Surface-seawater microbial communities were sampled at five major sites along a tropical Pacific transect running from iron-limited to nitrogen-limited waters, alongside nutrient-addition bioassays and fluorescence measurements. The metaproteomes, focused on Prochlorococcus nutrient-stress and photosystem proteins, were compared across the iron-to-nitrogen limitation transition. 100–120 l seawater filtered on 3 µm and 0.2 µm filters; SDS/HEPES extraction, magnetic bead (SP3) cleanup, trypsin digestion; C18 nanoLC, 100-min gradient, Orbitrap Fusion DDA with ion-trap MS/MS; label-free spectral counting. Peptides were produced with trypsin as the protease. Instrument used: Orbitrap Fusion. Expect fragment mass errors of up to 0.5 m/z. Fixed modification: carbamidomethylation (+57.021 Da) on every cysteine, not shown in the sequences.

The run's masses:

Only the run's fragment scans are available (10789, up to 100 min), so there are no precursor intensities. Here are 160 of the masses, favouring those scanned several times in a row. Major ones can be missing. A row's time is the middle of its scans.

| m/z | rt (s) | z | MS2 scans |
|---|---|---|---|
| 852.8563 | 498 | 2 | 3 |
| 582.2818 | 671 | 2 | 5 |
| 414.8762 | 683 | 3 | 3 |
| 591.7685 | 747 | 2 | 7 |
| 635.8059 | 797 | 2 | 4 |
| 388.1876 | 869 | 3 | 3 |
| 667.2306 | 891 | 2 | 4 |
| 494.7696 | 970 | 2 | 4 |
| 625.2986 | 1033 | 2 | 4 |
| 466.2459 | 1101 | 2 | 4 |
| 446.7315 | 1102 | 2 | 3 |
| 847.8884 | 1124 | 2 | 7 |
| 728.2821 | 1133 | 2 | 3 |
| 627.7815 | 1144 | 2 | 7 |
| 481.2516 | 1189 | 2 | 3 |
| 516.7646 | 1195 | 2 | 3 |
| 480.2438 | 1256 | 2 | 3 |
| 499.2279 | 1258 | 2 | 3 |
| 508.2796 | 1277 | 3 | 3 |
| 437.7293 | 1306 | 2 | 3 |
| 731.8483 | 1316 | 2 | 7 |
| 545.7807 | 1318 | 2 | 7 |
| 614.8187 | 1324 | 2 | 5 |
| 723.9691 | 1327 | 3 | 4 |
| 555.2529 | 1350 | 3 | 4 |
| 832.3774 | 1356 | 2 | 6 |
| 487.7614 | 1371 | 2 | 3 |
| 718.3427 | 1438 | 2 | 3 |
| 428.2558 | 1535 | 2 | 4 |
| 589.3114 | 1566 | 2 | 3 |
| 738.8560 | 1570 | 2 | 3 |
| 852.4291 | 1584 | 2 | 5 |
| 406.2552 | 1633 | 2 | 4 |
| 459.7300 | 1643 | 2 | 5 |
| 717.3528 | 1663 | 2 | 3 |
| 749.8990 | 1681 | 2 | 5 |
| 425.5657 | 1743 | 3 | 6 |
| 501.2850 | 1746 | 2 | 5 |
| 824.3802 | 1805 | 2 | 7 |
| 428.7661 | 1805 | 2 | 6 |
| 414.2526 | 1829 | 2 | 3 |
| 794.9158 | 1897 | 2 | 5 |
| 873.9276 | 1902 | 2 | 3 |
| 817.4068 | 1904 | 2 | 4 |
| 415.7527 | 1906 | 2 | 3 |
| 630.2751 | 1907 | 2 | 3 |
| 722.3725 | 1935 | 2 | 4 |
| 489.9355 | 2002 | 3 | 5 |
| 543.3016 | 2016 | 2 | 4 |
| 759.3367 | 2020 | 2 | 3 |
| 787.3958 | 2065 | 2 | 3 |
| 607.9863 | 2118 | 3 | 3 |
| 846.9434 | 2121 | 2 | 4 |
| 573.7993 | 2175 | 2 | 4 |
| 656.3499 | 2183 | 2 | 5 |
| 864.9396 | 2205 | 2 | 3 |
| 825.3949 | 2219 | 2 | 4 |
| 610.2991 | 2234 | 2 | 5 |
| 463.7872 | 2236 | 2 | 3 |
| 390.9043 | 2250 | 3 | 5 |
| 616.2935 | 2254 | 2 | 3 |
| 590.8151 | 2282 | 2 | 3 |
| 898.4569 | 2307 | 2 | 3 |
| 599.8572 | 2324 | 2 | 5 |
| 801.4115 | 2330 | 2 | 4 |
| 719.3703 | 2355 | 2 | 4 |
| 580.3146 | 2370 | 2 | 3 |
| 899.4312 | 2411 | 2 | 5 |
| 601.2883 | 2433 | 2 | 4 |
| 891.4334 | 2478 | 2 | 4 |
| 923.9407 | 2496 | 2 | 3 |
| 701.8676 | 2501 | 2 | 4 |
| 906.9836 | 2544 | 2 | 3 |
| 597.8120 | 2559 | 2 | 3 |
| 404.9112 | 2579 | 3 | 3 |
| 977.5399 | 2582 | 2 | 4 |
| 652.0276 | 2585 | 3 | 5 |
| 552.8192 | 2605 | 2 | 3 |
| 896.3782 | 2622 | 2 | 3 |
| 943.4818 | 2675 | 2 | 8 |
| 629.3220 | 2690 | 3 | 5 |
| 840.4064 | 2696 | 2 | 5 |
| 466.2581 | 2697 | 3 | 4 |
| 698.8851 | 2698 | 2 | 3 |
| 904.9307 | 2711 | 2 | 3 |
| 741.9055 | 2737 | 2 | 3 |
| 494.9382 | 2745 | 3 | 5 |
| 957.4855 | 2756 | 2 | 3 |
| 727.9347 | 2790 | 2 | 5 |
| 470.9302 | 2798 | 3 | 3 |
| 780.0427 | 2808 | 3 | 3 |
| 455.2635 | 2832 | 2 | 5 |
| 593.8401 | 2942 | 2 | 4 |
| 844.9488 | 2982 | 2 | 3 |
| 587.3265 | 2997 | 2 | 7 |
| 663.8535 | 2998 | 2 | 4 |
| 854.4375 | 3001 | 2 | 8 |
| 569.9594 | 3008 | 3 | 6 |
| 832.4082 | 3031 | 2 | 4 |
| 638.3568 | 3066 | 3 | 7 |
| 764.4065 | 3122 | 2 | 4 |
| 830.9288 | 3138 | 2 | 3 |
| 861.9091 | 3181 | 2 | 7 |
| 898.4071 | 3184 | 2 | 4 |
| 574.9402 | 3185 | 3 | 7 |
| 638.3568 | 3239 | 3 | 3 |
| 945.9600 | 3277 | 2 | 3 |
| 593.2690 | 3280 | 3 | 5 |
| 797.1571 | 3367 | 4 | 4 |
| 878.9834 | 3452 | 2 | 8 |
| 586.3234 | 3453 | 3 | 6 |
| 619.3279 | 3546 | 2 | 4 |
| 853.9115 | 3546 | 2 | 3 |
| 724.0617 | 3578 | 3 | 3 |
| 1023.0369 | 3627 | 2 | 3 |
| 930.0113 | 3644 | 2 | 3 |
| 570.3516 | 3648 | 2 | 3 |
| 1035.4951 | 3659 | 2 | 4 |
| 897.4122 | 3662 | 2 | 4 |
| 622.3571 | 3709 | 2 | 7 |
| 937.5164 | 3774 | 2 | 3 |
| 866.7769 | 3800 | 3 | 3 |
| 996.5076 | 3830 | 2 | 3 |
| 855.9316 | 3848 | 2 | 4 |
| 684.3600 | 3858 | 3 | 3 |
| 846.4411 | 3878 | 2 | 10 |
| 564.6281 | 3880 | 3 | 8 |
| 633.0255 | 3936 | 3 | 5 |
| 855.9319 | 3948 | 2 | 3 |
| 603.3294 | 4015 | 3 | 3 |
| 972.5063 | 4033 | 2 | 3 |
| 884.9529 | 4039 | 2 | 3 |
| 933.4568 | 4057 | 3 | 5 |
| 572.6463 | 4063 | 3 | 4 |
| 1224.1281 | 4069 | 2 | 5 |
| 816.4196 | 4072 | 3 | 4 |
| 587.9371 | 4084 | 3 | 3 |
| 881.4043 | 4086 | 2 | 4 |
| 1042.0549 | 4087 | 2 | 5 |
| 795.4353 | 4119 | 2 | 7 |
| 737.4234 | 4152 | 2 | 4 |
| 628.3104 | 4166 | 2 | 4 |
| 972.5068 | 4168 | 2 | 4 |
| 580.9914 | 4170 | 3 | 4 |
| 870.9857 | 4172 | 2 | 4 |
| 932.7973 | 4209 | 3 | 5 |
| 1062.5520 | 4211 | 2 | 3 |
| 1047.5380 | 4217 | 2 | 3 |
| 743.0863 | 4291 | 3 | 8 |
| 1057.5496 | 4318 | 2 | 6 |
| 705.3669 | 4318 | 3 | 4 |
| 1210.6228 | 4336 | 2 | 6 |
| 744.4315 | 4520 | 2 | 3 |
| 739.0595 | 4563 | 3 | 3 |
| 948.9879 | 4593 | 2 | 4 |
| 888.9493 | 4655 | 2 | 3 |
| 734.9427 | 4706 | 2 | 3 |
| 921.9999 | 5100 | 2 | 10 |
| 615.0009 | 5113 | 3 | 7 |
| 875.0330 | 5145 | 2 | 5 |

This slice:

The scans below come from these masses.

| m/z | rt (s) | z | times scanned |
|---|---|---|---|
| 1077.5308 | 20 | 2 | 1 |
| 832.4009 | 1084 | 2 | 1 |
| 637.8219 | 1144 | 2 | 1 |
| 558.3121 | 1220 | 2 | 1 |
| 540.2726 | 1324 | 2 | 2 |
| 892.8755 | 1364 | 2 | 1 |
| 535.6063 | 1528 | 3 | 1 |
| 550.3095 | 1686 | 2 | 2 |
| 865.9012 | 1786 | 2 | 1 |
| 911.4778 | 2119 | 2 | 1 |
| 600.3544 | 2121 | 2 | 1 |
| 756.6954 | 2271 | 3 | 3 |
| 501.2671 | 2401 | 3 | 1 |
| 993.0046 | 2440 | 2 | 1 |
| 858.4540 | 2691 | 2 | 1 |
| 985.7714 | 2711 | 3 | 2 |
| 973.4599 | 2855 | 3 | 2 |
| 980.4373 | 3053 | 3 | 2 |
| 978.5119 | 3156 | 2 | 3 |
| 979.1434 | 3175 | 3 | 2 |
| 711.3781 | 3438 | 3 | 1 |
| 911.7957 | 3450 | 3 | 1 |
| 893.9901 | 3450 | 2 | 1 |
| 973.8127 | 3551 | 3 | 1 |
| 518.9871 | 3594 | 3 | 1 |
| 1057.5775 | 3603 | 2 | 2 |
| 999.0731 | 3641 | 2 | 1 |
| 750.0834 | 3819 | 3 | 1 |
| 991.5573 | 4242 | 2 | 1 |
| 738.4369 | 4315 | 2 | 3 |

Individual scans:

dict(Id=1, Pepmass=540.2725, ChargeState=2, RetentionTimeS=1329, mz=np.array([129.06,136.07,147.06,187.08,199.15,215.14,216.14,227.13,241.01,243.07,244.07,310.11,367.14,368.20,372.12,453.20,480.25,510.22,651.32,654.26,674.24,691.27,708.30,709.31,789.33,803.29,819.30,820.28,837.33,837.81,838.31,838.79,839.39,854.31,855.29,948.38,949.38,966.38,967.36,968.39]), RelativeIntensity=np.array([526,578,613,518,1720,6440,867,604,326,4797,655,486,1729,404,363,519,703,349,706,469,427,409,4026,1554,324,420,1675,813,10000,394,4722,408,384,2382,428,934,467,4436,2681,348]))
Peaks accounted for:
mz,ion
147.06,y1 +K
310.11,y2 +Y
367.14,y3 +G
480.25,y4 +L
651.32,y6 +GN
708.30,y7 +G
837.33,y8 +E
966.38,y9 +E
243.07,b2 +IE
372.12,b3 +E
129.06,y1-H2O
691.27,y7-NH3
819.30,y8-H2O
948.38,y9-H2O
215.14,a2
136.07,imm(Y)
368.20,y3 iso1
709.31,y7 iso1
967.36,y9 iso1
Assignment: IEEGGNLGYK
Conf.: 99%

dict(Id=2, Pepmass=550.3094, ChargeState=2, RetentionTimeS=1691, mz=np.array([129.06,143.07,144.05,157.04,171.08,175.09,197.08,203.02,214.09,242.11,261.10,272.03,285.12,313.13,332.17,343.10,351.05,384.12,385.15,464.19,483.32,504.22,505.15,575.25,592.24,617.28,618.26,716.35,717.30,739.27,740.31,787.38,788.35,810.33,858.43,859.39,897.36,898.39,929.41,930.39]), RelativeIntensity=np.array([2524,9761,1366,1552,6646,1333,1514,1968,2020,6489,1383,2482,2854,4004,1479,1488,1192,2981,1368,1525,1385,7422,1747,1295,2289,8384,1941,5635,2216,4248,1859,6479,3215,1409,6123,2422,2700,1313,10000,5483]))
Peaks accounted for:
mz,ion
261.10,y2 +NK
332.17,y3 +A
504.22,y5 +GD
617.28,y6 +L
716.35,y7 +V
787.38,y8 +A
858.43,y9 +A
929.41,y10 +A
171.08,b2 +AV
242.11,b3 +A
313.13,b4 +A
384.12,b5 +A
483.32,b6 +V
129.06,y1-H2O
143.07,a2
214.09,a3
285.12,a4
505.15,y5 iso1
618.26,y6 iso1
717.30,y7 iso1
788.35,y8 iso1
859.39,y9 iso1
930.39,y10 iso1
Assignment: AVAAAVLGDANK
Conf.: 99%

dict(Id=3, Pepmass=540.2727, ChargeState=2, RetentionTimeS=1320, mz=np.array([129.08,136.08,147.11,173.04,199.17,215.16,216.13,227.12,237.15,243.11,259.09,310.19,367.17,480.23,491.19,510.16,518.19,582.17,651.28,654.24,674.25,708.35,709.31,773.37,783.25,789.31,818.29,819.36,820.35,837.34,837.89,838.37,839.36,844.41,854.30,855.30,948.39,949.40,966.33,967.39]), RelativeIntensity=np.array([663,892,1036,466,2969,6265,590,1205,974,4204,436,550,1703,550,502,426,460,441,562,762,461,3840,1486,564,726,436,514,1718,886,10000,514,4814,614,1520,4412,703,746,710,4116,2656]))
Same precursor as scan 1 and at about the same time. Shared peaks include that scan's y1, y2, y3, y4, y6, y7, y8 and y9.
Peaks accounted for:
mz,ion
147.11,y1 +K
310.19,y2 +Y
367.17,y3 +G
480.23,y4 +L
651.28,y6 +GN
708.35,y7 +G
837.34,y8 +E
966.33,y9 +E
243.11,b2 +IE
129.08,y1-H2O
819.36,y8-H2O
948.39,y9-H2O
582.17,b6-H2O
215.16,a2
136.08,imm(Y)
709.31,y7 iso1
967.39,y9 iso1
Assignment: IEEGGNLGYK
Conf.: 99%

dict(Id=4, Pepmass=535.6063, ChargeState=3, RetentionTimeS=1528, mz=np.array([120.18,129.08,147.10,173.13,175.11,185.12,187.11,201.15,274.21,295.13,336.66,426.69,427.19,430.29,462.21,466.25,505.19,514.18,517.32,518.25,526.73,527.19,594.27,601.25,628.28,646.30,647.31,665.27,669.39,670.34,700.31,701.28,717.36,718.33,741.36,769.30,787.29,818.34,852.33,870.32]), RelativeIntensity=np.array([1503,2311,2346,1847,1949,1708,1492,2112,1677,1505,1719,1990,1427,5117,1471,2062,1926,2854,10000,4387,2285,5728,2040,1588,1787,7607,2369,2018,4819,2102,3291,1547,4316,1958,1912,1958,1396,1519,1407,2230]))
Peaks accounted for:
mz,ion
175.11,y1 +R
274.21,y2 +V
187.11,y3++ +V
430.29,y4 +G
517.32,y5 +S
646.30,y6 +E
717.36,y7 +A
818.34,y8 +T
601.25,b6
700.31,b7 +V
787.29,b8 +S
628.28,y6-H2O
769.30,b8-H2O
120.18,imm(F)
518.25,y5 iso1
647.31,y6 iso1
701.28,b7 iso1
718.33,y7 iso1
Assignment: TFHTGGVSTAESGVVR
Conf.: 99%

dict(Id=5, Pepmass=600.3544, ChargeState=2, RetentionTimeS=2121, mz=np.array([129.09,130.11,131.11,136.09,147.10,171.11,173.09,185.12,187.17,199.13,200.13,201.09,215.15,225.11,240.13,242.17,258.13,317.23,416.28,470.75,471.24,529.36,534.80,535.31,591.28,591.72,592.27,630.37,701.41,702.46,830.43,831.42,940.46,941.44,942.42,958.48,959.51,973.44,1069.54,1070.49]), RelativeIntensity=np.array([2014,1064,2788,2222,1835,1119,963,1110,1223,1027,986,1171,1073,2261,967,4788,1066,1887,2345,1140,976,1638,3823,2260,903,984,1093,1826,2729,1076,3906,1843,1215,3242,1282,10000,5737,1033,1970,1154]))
Peaks accounted for: -
Assignment: not identified

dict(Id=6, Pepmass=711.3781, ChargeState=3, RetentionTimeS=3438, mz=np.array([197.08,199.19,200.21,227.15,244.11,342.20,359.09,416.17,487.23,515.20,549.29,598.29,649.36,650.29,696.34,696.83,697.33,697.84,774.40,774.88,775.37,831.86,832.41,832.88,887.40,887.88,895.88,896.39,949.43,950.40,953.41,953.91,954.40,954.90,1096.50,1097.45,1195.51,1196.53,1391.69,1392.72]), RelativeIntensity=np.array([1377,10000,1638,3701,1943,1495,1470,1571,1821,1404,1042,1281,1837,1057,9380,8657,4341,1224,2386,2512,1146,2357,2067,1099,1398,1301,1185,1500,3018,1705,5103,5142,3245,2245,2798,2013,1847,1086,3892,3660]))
Peaks accounted for:
mz,ion
649.36,y6
949.43,y9 +GGW
1096.50,y10 +F
1195.51,y11 +V
598.29,y11++
1391.69,y13 +PV
696.34,y13++
774.88,y15++ +GV
831.86,y16++ +D
896.39,y17++ +Q
953.91,y18++ +D
227.15,b2 +LI
342.20,b3 +D
199.19,a2
887.40,y17-NH3++ or y17-H2O++
950.40,y9 iso1
1097.45,y10 iso1
1196.53,y11 iso1
1392.72,y13 iso1
Assignment: LIDQDGVPVVFGGWTSASRK
Conf.: 90%

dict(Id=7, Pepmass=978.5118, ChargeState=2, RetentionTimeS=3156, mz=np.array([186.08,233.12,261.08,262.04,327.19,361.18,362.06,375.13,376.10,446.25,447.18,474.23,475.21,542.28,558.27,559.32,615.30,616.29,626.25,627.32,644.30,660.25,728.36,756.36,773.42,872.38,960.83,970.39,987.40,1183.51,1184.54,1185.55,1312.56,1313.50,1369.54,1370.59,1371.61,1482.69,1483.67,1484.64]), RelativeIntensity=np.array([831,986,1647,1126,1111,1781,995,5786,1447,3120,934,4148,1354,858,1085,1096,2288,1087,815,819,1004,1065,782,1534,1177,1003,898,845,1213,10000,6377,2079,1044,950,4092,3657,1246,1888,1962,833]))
Peaks accounted for:
mz,ion
558.27,y5
615.30,y6 +G
872.38,y8 +EQ
987.40,y9 +D
1183.51,y11 +PV
1312.56,y12 +E
1369.54,y13 +G
1482.69,y14 +L
261.08,b2 +IF
375.13,b3 +N
474.23,b4 +V
644.30,b6 +LG
773.42,b7 +E
626.25,b6-H2O
627.32,b6-NH3
756.36,b7-NH3
233.12,a2
446.25,a4
559.32,a5
376.10,b3 iso1
475.21,b4 iso1
1184.54,y11 iso1
1313.50,y12 iso1
1370.59,y13 iso1
1483.67,y14 iso1
Assignment: IFNVLGEPVDEQGPVNTK
Conf.: 99%

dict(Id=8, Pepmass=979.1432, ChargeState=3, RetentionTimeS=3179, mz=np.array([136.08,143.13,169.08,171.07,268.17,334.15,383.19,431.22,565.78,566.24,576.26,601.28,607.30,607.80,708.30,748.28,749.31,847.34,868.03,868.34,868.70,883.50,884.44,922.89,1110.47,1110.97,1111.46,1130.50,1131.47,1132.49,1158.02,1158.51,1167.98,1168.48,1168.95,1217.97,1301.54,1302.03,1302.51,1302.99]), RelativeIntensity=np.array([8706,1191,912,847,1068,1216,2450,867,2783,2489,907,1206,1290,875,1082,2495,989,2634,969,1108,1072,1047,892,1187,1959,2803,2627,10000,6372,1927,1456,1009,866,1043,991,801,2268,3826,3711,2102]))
Peaks accounted for:
mz,ion
576.26,y4
748.28,y6 +GD
847.34,y7 +V
1130.50,y10 +PSV
565.78,y10++
708.30,y19+++
1110.97,y20++ +P
1168.48,y21++ +D
1217.97,y22++ +V
1302.03,y24++ +PA
868.34,y24+++
171.07,b2 +GI
334.15,b3 +Y
431.22,b4 +P
601.28,b6 +AV
143.13,a2
136.08,imm(Y)
749.31,y6 iso1
1131.47,y10 iso1
Assignment: GIYPAVDPLDSTSTM[+15.9949]LQPSVVGDEHYK
Conf.: 90%

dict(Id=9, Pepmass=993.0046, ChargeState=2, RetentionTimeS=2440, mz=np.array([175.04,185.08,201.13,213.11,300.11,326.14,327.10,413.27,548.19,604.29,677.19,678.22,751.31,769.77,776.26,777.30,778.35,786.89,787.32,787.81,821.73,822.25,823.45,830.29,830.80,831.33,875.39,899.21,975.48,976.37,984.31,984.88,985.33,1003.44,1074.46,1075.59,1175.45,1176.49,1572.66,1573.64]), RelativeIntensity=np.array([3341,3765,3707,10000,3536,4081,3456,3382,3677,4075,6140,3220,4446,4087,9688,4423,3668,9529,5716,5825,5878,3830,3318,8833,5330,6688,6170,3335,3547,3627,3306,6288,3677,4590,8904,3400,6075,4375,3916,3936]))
Peaks accounted for:
mz,ion
175.04,y1 +R
548.19,y5
677.19,y6 +E
776.26,y7 +V
875.39,y8 +V
1003.44,y9 +Q
1074.46,y10 +A
1175.45,y11 +T
1572.66,y15
786.89,y15++
830.29,y16++ +S
213.11,b2 +VL
326.14,b3 +I
413.27,b4 +S
185.08,a2
984.31,precursor-H2O++
678.22,y6 iso1
777.30,y7 iso1
1075.59,y10 iso1
1176.49,y11 iso1
1573.64,y15 iso1
Assignment: VLISPDNATAQVVENDGSR
Conf.: 99%

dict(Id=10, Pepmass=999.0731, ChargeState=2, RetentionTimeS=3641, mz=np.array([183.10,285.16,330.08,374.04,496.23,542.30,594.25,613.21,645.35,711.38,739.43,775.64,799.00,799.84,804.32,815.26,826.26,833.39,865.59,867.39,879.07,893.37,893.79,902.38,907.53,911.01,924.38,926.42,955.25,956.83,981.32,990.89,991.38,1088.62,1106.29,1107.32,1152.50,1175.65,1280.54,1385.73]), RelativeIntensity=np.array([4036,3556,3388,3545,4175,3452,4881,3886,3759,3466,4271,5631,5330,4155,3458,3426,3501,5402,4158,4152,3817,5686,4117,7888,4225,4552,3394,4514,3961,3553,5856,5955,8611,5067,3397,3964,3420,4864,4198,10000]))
Peaks accounted for: -
Assignment: not identified

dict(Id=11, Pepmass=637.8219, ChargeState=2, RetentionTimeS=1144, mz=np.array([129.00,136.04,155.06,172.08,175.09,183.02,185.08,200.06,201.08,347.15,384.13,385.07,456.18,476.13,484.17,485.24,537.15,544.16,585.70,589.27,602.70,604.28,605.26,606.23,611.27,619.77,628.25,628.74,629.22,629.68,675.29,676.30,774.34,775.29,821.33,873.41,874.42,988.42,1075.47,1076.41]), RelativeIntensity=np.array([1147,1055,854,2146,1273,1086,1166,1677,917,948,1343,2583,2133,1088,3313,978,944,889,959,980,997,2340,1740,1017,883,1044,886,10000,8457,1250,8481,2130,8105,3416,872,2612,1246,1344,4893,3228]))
Peaks accounted for:
mz,ion
175.09,y1 +R
347.15,y3 +AT
476.13,y4 +E
604.28,y5 +Q
675.29,y6 +A
774.34,y7 +V
873.41,y8 +V
988.42,y9 +D
1075.47,y10 +S
200.06,b2 +QA
183.02,b2-NH3
384.13,b4-H2O
385.07,b4-NH3
484.17,b5-NH3
172.08,a2
628.74,precursor-H2O++
485.24,b5-NH3 iso1
676.30,y6 iso1
775.29,y7 iso1
874.42,y8 iso1
1076.41,y10 iso1
Assignment: QASDVVAQEATR
Conf.: 99%

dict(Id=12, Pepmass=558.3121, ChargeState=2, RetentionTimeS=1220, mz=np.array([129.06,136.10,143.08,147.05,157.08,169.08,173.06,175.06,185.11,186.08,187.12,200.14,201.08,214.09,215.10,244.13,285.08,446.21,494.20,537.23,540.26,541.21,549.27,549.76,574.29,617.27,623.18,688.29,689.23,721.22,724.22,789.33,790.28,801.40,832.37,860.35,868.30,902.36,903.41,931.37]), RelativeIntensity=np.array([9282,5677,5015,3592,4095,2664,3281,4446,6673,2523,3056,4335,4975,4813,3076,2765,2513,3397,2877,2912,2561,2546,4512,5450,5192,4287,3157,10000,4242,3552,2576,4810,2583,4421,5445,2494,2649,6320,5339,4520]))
Peaks accounted for: -
Assignment: no peptide assigned

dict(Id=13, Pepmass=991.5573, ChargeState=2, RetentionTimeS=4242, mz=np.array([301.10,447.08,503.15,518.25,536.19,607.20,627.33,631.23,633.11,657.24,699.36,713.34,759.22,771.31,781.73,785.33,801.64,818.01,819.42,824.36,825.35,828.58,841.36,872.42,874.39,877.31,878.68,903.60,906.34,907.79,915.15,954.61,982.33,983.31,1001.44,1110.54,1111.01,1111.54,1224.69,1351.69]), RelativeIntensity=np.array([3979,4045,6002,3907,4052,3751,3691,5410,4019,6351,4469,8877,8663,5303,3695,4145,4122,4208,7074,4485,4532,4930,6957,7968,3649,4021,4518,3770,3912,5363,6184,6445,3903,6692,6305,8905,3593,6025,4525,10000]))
Peaks accounted for:
mz,ion
503.15,y5
713.34,y7 +PI
841.36,y8 +Q
954.61,y9 +L
1110.54,y11 +GV
1351.69,y14 +GAL
906.34,y18++
631.23,b6
759.22,b8 +GA
872.42,b9 +L
982.33,precursor-H2O++
Assignment: IGPEYAGALGVLQPIADGLK
Conf.: 45%
Alternatives: IGPEYAGALGVLQPLADGLK (45%)
I/L variants: identical fragment masses.

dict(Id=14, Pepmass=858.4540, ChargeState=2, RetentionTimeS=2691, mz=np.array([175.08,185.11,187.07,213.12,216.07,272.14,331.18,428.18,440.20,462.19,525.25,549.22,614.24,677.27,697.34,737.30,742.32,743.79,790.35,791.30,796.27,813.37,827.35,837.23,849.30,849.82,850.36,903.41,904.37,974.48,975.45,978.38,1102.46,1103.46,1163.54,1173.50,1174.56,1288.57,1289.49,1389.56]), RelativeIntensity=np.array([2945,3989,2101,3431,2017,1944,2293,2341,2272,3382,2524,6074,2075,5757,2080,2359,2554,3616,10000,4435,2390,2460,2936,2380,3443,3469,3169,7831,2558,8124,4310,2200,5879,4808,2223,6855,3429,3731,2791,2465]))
Peaks accounted for:
mz,ion
175.08,y1 +R
462.19,y4 +SAE
549.22,y5 +S
677.27,y6 +Q
790.35,y7 +I
903.41,y8 +L
974.48,y9 +A
1102.46,y10 +Q
1173.50,y11 +A
1288.57,y12 +D
1389.56,y13 +T
213.12,b2 +VL
428.18,b4 +NT
614.24,b6 +DA
742.32,b7 +Q
813.37,b8 +A
525.25,b5-H2O
796.27,b8-NH3
185.11,a2
849.82,precursor-H2O++
791.30,y7 iso1
904.37,y8 iso1
975.45,y9 iso1
1103.46,y10 iso1
1174.56,y11 iso1
1289.49,y12 iso1
Assignment: VLNTDAQALIQSSAER
Conf.: 99%

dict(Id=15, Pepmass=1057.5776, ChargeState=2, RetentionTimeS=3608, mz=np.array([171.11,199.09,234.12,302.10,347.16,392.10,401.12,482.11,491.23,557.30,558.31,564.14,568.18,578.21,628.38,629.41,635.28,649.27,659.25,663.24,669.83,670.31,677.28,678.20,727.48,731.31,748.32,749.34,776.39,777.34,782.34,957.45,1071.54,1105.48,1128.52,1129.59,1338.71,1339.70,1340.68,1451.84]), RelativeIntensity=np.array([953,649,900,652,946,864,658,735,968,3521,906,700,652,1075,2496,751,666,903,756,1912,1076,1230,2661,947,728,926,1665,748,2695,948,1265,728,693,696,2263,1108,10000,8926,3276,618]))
Peaks accounted for:
mz,ion
234.12,y2 +SK
347.16,y3 +I
557.30,y5 +PI
628.38,y6 +A
727.48,y7 +V
957.45,y9 +TE
1071.54,y10 +N
1128.52,y11 +G
1338.71,y13 +PL
670.31,y13++
1451.84,y14 +L
199.09,b2 +VV
663.24,b6
776.39,b7 +L
482.11,b5-H2O
171.11,a2
635.28,a6
748.32,a7
558.31,y5 iso1
629.41,y6 iso1
777.34,b7 iso1
1129.59,y11 iso1
1339.70,y13 iso1
Assignment: VVGEDYLPLGNTEVAPIISK
Conf.: 99%

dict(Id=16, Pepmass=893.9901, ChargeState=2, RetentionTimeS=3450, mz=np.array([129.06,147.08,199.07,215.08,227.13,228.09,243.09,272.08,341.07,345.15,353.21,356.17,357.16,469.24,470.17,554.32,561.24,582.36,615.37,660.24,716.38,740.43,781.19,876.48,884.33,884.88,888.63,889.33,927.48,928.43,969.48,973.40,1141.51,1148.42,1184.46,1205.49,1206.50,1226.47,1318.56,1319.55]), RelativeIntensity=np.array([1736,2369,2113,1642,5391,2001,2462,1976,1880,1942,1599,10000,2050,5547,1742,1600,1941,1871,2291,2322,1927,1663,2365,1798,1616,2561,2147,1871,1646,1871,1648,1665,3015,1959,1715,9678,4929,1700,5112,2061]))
Peaks accounted for:
mz,ion
147.08,y1 +K
345.15,y3 +VV
615.37,y6 +NGV
1148.42,y11
1205.49,y12 +G
1318.56,y13 +L
660.24,y13++
716.38,y14++ +I
781.19,y15++ +E
227.13,b2 +LL
356.17,b3 +E
469.24,b4 +I
582.36,b5 +L
129.06,y1-H2O
199.07,a2
554.32,a5
884.88,precursor-H2O++
357.16,b3 iso1
470.17,b4 iso1
1206.50,y12 iso1
1319.55,y13 iso1
Assignment: LLEILGDDM[+15.9949]GVNGVVVK
Conf.: 99%

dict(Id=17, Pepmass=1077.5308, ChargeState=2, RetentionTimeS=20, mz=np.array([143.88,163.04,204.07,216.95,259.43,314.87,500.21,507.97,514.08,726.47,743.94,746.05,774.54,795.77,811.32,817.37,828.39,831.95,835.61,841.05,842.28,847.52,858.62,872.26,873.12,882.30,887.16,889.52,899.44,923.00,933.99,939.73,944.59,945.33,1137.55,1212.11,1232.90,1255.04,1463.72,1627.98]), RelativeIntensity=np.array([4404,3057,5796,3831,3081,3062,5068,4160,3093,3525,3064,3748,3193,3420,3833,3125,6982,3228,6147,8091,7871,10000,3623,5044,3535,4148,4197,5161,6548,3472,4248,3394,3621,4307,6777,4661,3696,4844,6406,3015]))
Peaks accounted for: -
Assignment: no peptide assigned

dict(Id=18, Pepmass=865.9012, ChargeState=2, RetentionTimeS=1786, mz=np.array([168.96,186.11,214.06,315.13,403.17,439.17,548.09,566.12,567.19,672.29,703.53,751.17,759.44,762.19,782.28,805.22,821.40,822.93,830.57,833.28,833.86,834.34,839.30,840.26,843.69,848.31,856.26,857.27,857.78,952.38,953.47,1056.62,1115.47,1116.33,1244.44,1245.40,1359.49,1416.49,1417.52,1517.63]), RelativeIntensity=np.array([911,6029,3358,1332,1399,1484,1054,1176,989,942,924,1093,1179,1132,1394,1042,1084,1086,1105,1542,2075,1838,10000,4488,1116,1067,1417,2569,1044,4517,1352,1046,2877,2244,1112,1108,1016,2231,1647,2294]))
Peaks accounted for:
mz,ion
439.17,y3 +YEK
567.19,y4 +Q
782.28,y6 +SQ
839.30,y7 +G
952.38,y8 +I
1115.47,y9 +Y
1244.44,y10 +E
1359.49,y11 +D
1416.49,y12 +G
1517.63,y13 +T
759.44,y13++
214.06,b2 +NV
315.13,b3 +T
821.40,y7-H2O
762.19,b7-NH3
186.11,a2
857.78,precursor-NH3++
840.26,y7 iso1
953.47,y8 iso1
1116.33,y9 iso1
1417.52,y12 iso1
Assignment: NVTGDEYIGSQQYEK
Conf.: 99%

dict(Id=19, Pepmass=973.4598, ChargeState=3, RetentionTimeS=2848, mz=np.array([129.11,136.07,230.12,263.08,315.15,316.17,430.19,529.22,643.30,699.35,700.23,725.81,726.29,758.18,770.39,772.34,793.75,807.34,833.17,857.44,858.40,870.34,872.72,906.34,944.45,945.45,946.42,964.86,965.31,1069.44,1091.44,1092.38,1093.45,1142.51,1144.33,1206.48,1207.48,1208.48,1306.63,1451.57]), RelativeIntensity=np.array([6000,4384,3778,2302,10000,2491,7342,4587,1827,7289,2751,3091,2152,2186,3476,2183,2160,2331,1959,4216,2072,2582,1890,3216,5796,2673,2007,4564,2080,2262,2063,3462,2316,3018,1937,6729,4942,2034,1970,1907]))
Peaks accounted for:
mz,ion
315.15,y3 +PAK
430.19,y4 +D
529.22,y5 +V
699.35,y7 +GI
770.39,y8 +A
857.44,y9 +S
944.45,y10 +S
1091.44,y11 +M[+15.9949]
1206.48,y12 +D
230.12,b2 +TK
1092.38,b10
725.81,b14++
807.34,b15++ +Y
129.11,y1-H2O
1451.57,y14-NH3
136.07,imm(Y)
700.23,y7 iso1
858.40,y9 iso1
945.45,y10 iso1
1093.45,b10 iso1
1207.48,y12 iso1
Assignment: TKPFNDGFNAATGEYVDM[+15.9949]SSAGIVDPAK
Conf.: 90%

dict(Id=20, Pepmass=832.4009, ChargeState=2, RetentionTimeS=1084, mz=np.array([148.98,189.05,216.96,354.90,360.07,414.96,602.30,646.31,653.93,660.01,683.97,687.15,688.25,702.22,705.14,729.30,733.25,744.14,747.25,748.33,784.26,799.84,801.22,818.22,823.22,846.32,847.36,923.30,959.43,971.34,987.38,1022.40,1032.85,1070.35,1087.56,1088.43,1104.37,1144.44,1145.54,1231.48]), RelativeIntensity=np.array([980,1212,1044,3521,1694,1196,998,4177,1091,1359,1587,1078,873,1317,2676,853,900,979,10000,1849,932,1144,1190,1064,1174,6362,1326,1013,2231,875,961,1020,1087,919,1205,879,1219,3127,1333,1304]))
Peaks accounted for:
mz,ion
360.07,y3 +ANR
646.31,y6 +GTQ
747.25,y7 +T
846.32,y8 +V
959.43,y9 +I
1087.56,y10 +Q
1144.44,y11 +G
1231.48,y12 +S
216.96,b2 +SE
705.14,b7
818.22,b8 +I
729.30,y7-H2O
1070.35,y10-NH3
414.96,b4-H2O
687.15,b7-H2O
801.22,b8-NH3
189.05,a2
823.22,precursor-H2O++
748.33,y7 iso1
847.36,y8 iso1
1088.43,y10 iso1
1145.54,y11 iso1
Assignment: SETDSGQIVTGTQANR
Conf.: 99%

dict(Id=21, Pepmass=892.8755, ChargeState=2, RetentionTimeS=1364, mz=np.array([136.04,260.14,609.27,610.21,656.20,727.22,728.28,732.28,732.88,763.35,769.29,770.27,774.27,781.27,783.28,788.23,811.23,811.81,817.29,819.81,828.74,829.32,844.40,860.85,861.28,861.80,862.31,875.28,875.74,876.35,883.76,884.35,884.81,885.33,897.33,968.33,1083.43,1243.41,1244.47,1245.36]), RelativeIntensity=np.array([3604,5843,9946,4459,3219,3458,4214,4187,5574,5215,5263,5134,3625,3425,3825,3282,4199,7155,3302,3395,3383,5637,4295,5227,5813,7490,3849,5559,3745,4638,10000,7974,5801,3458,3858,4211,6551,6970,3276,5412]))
Peaks accounted for:
mz,ion
260.14,y2 +IK
609.27,y5 +PHD
769.29,y6 +C
897.33,y7 +Q
968.33,y8 +A
1083.43,y9 +D
1243.41,y10 +C
732.28,y12++ +GY
783.28,y13++ +T
811.23,y14++ +G
817.29,b7
763.35,b13++
819.81,b14++ +I
883.76,precursor-H2O++
610.21,y5 iso1
1244.47,y10 iso1
Assignment: YGTGYCDAQCPHDIK
Conf.: 99%

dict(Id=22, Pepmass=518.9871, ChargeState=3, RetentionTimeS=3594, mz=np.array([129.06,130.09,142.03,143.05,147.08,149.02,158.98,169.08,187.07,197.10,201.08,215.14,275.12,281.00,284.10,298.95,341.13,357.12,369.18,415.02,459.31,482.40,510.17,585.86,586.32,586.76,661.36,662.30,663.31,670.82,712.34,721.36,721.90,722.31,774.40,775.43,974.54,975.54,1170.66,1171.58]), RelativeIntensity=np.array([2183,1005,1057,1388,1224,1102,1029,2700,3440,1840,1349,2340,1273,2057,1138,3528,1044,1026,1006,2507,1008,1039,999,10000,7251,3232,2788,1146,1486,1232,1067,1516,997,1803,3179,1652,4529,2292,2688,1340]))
Peaks accounted for:
mz,ion
147.08,y1 +K
275.12,y2 +K
459.31,y4 +AI
661.36,y6 +SD
774.40,y7 +I
974.54,y9 +SI
1170.66,y11 +PV
585.86,y11++
670.82,y13++ +GL
721.36,y14++ +T
215.14,b2 +IT
129.06,y1-H2O
712.34,y14-H2O++
197.10,b2-H2O
187.07,a2
482.40,b10-H2O++ or b5
662.30,y6 iso1
775.43,y7 iso1
975.54,y9 iso1
1171.58,y11 iso1
Assignment: ITGLPVSIISDAIKK
Conf.: 99%

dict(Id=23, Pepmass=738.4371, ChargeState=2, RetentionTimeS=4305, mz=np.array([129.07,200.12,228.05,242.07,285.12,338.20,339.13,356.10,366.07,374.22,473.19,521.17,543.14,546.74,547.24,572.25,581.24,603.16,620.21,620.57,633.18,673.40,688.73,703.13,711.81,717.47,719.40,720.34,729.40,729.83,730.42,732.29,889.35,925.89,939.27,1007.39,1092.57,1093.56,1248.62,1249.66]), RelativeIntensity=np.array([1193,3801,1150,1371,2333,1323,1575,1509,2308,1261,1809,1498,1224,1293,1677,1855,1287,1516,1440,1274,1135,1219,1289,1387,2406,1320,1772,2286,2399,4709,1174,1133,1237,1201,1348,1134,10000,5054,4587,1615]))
Peaks accounted for: -
Assignment: unknown

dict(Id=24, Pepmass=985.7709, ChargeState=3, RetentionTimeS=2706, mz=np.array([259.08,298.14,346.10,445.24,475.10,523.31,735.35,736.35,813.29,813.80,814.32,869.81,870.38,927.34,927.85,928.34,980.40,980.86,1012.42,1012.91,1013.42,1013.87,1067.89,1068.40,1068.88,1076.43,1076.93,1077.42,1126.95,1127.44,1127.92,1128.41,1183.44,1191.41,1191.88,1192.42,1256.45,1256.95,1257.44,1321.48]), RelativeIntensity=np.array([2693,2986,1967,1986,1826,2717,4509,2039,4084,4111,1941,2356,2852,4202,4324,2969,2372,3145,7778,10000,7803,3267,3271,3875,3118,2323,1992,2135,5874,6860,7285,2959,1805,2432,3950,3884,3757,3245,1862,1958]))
Peaks accounted for:
mz,ion
523.31,y5
735.35,y7 +PD
813.80,y15++
870.38,y16++ +I
927.85,y17++ +D
1012.91,y19++ +GL
1076.43,y20++ +Q
1127.44,y21++ +T
1191.88,y22++ +E
1256.45,y23++ +E
445.24,b4
298.14,b3-H2O
736.35,y7 iso1
Assignment: VSEEEETQGLDIGEHGM[+15.9949]EAYPDFASAK
Conf.: 90%

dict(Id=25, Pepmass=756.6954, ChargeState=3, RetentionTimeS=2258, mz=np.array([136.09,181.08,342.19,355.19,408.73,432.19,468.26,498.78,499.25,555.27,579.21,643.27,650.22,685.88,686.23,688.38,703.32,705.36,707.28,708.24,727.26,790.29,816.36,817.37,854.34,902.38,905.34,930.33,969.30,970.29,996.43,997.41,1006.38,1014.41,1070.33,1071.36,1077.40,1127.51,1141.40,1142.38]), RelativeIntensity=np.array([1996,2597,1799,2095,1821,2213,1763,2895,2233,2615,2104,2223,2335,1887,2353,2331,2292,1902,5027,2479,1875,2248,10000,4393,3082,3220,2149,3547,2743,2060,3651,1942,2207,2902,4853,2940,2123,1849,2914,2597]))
Peaks accounted for:
mz,ion
432.19,y3 +QER
650.22,y5 +SM
707.28,y6 +G
854.34,y7 +M[+15.9949]
969.30,y8 +D
1070.33,y9 +T
1141.40,y10 +A
727.26,y13++ +PTL
468.26,b5
688.38,b7 +GY
816.36,b8 +Q
408.73,b8++
1014.41,b10 +PT
1127.51,b11 +L
996.43,b10-H2O
498.78,b10-H2O++
555.27,b11-H2O++
136.09,imm(Y)
708.24,y6 iso1
817.37,b8 iso1
970.29,y8 iso1
997.41,b10-H2O iso1
1071.36,y9 iso1
1142.38,y10 iso1
Assignment: IPSAVGYQPTLATDM[+15.9949]GSMQER
Conf.: 50%
Alternatives: IPSAVGYQPTLATDM[+15.9949]GAM[+15.9949]QER (40%)
Another sequence also explains some of the peaks.

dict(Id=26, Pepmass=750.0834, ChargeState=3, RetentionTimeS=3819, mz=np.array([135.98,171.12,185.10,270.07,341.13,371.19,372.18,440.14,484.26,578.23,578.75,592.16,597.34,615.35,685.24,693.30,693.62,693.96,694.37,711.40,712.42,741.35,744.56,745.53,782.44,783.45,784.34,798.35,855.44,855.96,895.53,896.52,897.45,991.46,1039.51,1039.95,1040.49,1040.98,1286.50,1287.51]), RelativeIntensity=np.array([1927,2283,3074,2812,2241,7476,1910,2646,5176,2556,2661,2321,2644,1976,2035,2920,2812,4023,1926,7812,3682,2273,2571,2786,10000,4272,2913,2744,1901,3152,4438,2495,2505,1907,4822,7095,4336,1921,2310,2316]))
Peaks accounted for:
mz,ion
371.19,y3 +PVR
484.26,y4 +I
597.34,y5 +L
711.40,y6 +N
782.44,y7 +A
895.53,y8 +I
855.96,y16++
991.46,y19++ +GDV
1039.95,y20++ +P
693.62,y20+++
171.12,b2 +VA
440.14,b5 +PGD
270.07,b6++ +V
798.35,a9
372.18,y3 iso1
712.42,y6 iso1
783.45,y7 iso1
896.52,y8 iso1
Assignment: VAPGDVATDKDGNIIANLIPVR
Conf.: 50%
Alternatives: VAPGDVATDKDGNILANLIPVR (50%)
I/L variants: identical fragment masses.

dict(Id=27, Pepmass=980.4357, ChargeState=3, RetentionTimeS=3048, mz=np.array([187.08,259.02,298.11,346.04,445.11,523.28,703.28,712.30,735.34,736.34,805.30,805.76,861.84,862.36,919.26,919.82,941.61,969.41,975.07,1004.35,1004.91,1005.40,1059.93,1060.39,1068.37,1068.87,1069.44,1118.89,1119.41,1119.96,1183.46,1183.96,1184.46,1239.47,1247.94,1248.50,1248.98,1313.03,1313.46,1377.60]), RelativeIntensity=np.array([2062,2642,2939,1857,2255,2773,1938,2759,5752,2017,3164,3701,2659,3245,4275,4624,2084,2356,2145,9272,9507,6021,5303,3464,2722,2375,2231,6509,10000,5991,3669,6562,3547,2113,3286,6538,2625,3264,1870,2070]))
Compared with scan 24, this peptide measures about 16.01 Da lighter. Shared peaks include that scan's b4, y5 and y7. Shifted by that mass, divided by the ion's charge: that scan's y15++ to 805.76, y16++ to 862.36, y17++ to 919.82, y19++ to 1004.91, y20++ to 1068.37.
Peaks accounted for:
mz,ion
523.28,y5
735.34,y7 +PD
969.41,y9 +AY
712.30,y13++
805.76,y15++ +GE
862.36,y16++ +I
919.82,y17++ +D
1004.91,y19++ +GL
1068.37,y20++ +Q
1119.41,y21++ +T
1183.96,y22++ +E
1248.50,y23++ +E
1313.03,y24++ +E
1377.60,y25++ +E
187.08,b2 +VS
445.11,b4 +EE
703.28,b6 +EE
941.61,y26-H2O+++
298.11,b3-H2O
1313.46,b12-NH3
1239.47,y23-H2O++ or y23-NH3++
736.34,y7 iso1
Assignment: VSEEEETQGLDIGEHGMEAYPDFASAK
Conf.: 99%

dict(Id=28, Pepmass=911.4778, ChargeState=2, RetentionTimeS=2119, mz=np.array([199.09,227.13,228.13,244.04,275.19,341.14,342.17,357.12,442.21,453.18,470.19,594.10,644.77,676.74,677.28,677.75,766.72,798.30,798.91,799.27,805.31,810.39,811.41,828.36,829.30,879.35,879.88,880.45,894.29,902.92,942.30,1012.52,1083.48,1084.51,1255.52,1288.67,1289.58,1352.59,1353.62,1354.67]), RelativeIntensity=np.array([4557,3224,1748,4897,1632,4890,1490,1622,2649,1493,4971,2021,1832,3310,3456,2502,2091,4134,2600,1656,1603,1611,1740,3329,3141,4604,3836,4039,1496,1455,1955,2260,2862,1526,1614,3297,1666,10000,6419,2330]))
Peaks accounted for:
mz,ion
275.19,y2 +KK
594.10,y5 +GM[+15.9949]D
828.36,y7 +AY
1012.52,y9 +AI
1083.48,y10 +A
1255.52,y12 +TA
1352.59,y13 +P
677.28,y13++
798.30,y15++ +NE
227.13,b2 +II
341.14,b3 +N
470.19,b4 +E
810.39,b8
453.18,b4-NH3
199.09,a2
442.21,a4
1084.51,y10 iso1
1353.62,y13 iso1
Assignment: IINEPTAAAIAYGM[+15.9949]DKK
Conf.: 99%

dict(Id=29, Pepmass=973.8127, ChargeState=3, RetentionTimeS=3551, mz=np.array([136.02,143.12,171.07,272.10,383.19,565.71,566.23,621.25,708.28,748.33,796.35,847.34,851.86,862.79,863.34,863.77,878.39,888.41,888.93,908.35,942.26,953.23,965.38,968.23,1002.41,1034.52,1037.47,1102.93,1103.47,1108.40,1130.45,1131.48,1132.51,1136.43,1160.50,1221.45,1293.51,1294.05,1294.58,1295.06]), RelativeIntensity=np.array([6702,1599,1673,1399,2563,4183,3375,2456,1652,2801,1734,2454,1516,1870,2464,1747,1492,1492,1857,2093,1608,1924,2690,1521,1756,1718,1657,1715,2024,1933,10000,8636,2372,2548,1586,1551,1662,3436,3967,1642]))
Compared with scan 8, this peptide measures about 15.99 Da lighter. Recurring here: scan 8's b2, y6, y7, y10 and y10++. Moved by the same mass, divided by the ion's charge: that scan's y20++ to 1102.93, y21++ to 1160.50, y24++ to 1294.05, y24+++ to 862.79.
Peaks accounted for:
mz,ion
748.33,y6
847.34,y7 +V
1130.45,y10 +PSV
565.71,y10++
1102.93,y20++
1160.50,y21++ +D
1294.05,y24++ +PAV
862.79,y24+++
171.07,b2 +GI
1037.47,b20++
908.35,b9-H2O
143.12,a2
136.02,imm(Y)
1131.48,y10 iso1
Assignment: GIYPAVDPLDSTSTMLQPSVVGDEHYK
Conf.: 90%

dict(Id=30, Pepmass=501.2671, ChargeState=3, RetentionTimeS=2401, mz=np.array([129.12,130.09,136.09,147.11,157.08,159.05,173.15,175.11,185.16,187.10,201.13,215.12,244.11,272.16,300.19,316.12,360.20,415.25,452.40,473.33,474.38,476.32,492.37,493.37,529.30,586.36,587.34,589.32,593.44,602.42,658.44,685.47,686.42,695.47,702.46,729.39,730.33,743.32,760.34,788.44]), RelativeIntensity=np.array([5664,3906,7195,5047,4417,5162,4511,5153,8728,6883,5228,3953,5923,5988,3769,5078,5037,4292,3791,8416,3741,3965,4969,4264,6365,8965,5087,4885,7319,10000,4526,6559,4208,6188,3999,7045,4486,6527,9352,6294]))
Peaks accounted for: -
Assignment: unassigned

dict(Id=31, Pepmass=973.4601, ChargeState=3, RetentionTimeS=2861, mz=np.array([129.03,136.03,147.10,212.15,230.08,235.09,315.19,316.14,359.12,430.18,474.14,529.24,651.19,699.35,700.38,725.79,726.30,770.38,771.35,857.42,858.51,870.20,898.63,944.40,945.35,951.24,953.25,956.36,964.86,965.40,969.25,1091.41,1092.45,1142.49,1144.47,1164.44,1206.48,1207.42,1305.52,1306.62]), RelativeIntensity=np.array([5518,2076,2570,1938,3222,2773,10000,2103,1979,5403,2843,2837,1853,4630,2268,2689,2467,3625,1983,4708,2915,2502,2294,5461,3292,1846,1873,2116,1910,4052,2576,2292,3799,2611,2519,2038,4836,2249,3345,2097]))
The same precursor as scan 19 and at about the same time. Recurring here: scan 19's y4, y5, y7, y8, y9, y10, y11 and y12.
Peaks accounted for:
mz,ion
147.10,y1 +K
315.19,y3 +PA
430.18,y4 +D
529.24,y5 +V
699.35,y7 +GI
770.38,y8 +A
857.42,y9 +S
944.40,y10 +S
1091.41,y11 +M[+15.9949]
1206.48,y12 +D
1305.52,y13 +V
230.08,b2 +TK
474.14,b4 +PF
1092.45,b10
129.03,y1-H2O
212.15,b2-H2O
725.79,b14++ or y14-H2O++
136.03,imm(Y)
700.38,y7 iso1
771.35,y8 iso1
858.51,y9 iso1
945.35,y10 iso1
1207.42,y12 iso1
1306.62,y13 iso1
Assignment: TKPFNDGFNAATGEYVDM[+15.9949]SSAGIVDPAK
Conf.: 99%

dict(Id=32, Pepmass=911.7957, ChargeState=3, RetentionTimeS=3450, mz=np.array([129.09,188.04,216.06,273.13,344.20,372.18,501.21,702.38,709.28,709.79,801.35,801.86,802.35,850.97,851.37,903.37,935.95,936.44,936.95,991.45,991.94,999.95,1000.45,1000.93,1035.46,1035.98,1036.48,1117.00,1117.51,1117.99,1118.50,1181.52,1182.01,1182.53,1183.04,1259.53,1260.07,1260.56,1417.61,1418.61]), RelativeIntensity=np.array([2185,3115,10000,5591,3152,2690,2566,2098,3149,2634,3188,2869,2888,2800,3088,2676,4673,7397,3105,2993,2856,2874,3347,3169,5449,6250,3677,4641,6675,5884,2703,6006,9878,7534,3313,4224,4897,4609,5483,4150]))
Peaks accounted for:
mz,ion
702.38,y6
1417.61,y13
709.28,y13++
801.35,y15++ +AL
851.37,y16++ +V
936.44,y18++ +GL
1000.45,y19++ +Q
1035.98,y20++ +A
1117.51,y21++ +Y
1182.01,y22++ +E
1260.07,y24++ +GV
216.06,b2 +NT
273.13,b3 +G
372.18,b4 +V
501.21,b5 +E
129.09,y1-H2O
903.37,b9-NH3
188.04,a2
991.45,y19-NH3++ or y19-H2O++
1418.61,y13 iso1
Assignment: NTGVEYAQGLVALGGDDEELAKENIK
Conf.: 90%

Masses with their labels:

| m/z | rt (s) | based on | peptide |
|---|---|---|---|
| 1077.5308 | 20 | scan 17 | no label |
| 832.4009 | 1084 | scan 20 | SETDSGQIVTGTQANR |
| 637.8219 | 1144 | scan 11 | QASDVVAQEATR |
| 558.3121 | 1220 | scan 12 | no label |
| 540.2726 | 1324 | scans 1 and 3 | IEEGGNLGYK |
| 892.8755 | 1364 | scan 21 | YGTGYCDAQCPHDIK |
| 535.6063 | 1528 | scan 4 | TFHTGGVSTAESGVVR |
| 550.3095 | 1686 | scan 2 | AVAAAVLGDANK |
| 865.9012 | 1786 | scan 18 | NVTGDEYIGSQQYEK |
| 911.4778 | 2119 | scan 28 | IINEPTAAAIAYGM[+15.9949]DKK |
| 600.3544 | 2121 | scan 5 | no label |
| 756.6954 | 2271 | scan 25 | IPSAVGYQPTLATDM[+15.9949]GSMQER (uncertain) |
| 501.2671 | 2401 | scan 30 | no label |
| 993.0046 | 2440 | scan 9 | VLISPDNATAQVVENDGSR |
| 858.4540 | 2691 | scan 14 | VLNTDAQALIQSSAER |
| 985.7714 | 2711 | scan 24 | VSEEEETQGLDIGEHGM[+15.9949]EAYPDFASAK |
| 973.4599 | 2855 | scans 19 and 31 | TKPFNDGFNAATGEYVDM[+15.9949]SSAGIVDPAK |
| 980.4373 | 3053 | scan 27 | VSEEEETQGLDIGEHGMEAYPDFASAK |
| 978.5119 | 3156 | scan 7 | IFNVLGEPVDEQGPVNTK |
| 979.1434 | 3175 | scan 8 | GIYPAVDPLDSTSTM[+15.9949]LQPSVVGDEHYK |
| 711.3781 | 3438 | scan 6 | LIDQDGVPVVFGGWTSASRK |
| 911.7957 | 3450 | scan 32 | NTGVEYAQGLVALGGDDEELAKENIK |
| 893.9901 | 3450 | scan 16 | LLEILGDDM[+15.9949]GVNGVVVK |
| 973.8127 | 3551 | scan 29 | GIYPAVDPLDSTSTMLQPSVVGDEHYK |
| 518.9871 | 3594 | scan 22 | ITGLPVSIISDAIKK |
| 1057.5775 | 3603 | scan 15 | VVGEDYLPLGNTEVAPIISK |
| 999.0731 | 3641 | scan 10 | no label |
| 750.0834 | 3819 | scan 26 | VAPGDVATDKDGNIIANLIPVR (I or L uncertain) |
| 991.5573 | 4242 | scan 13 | IGPEYAGALGVLQPIADGLK (I or L uncertain) |
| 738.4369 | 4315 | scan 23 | no label |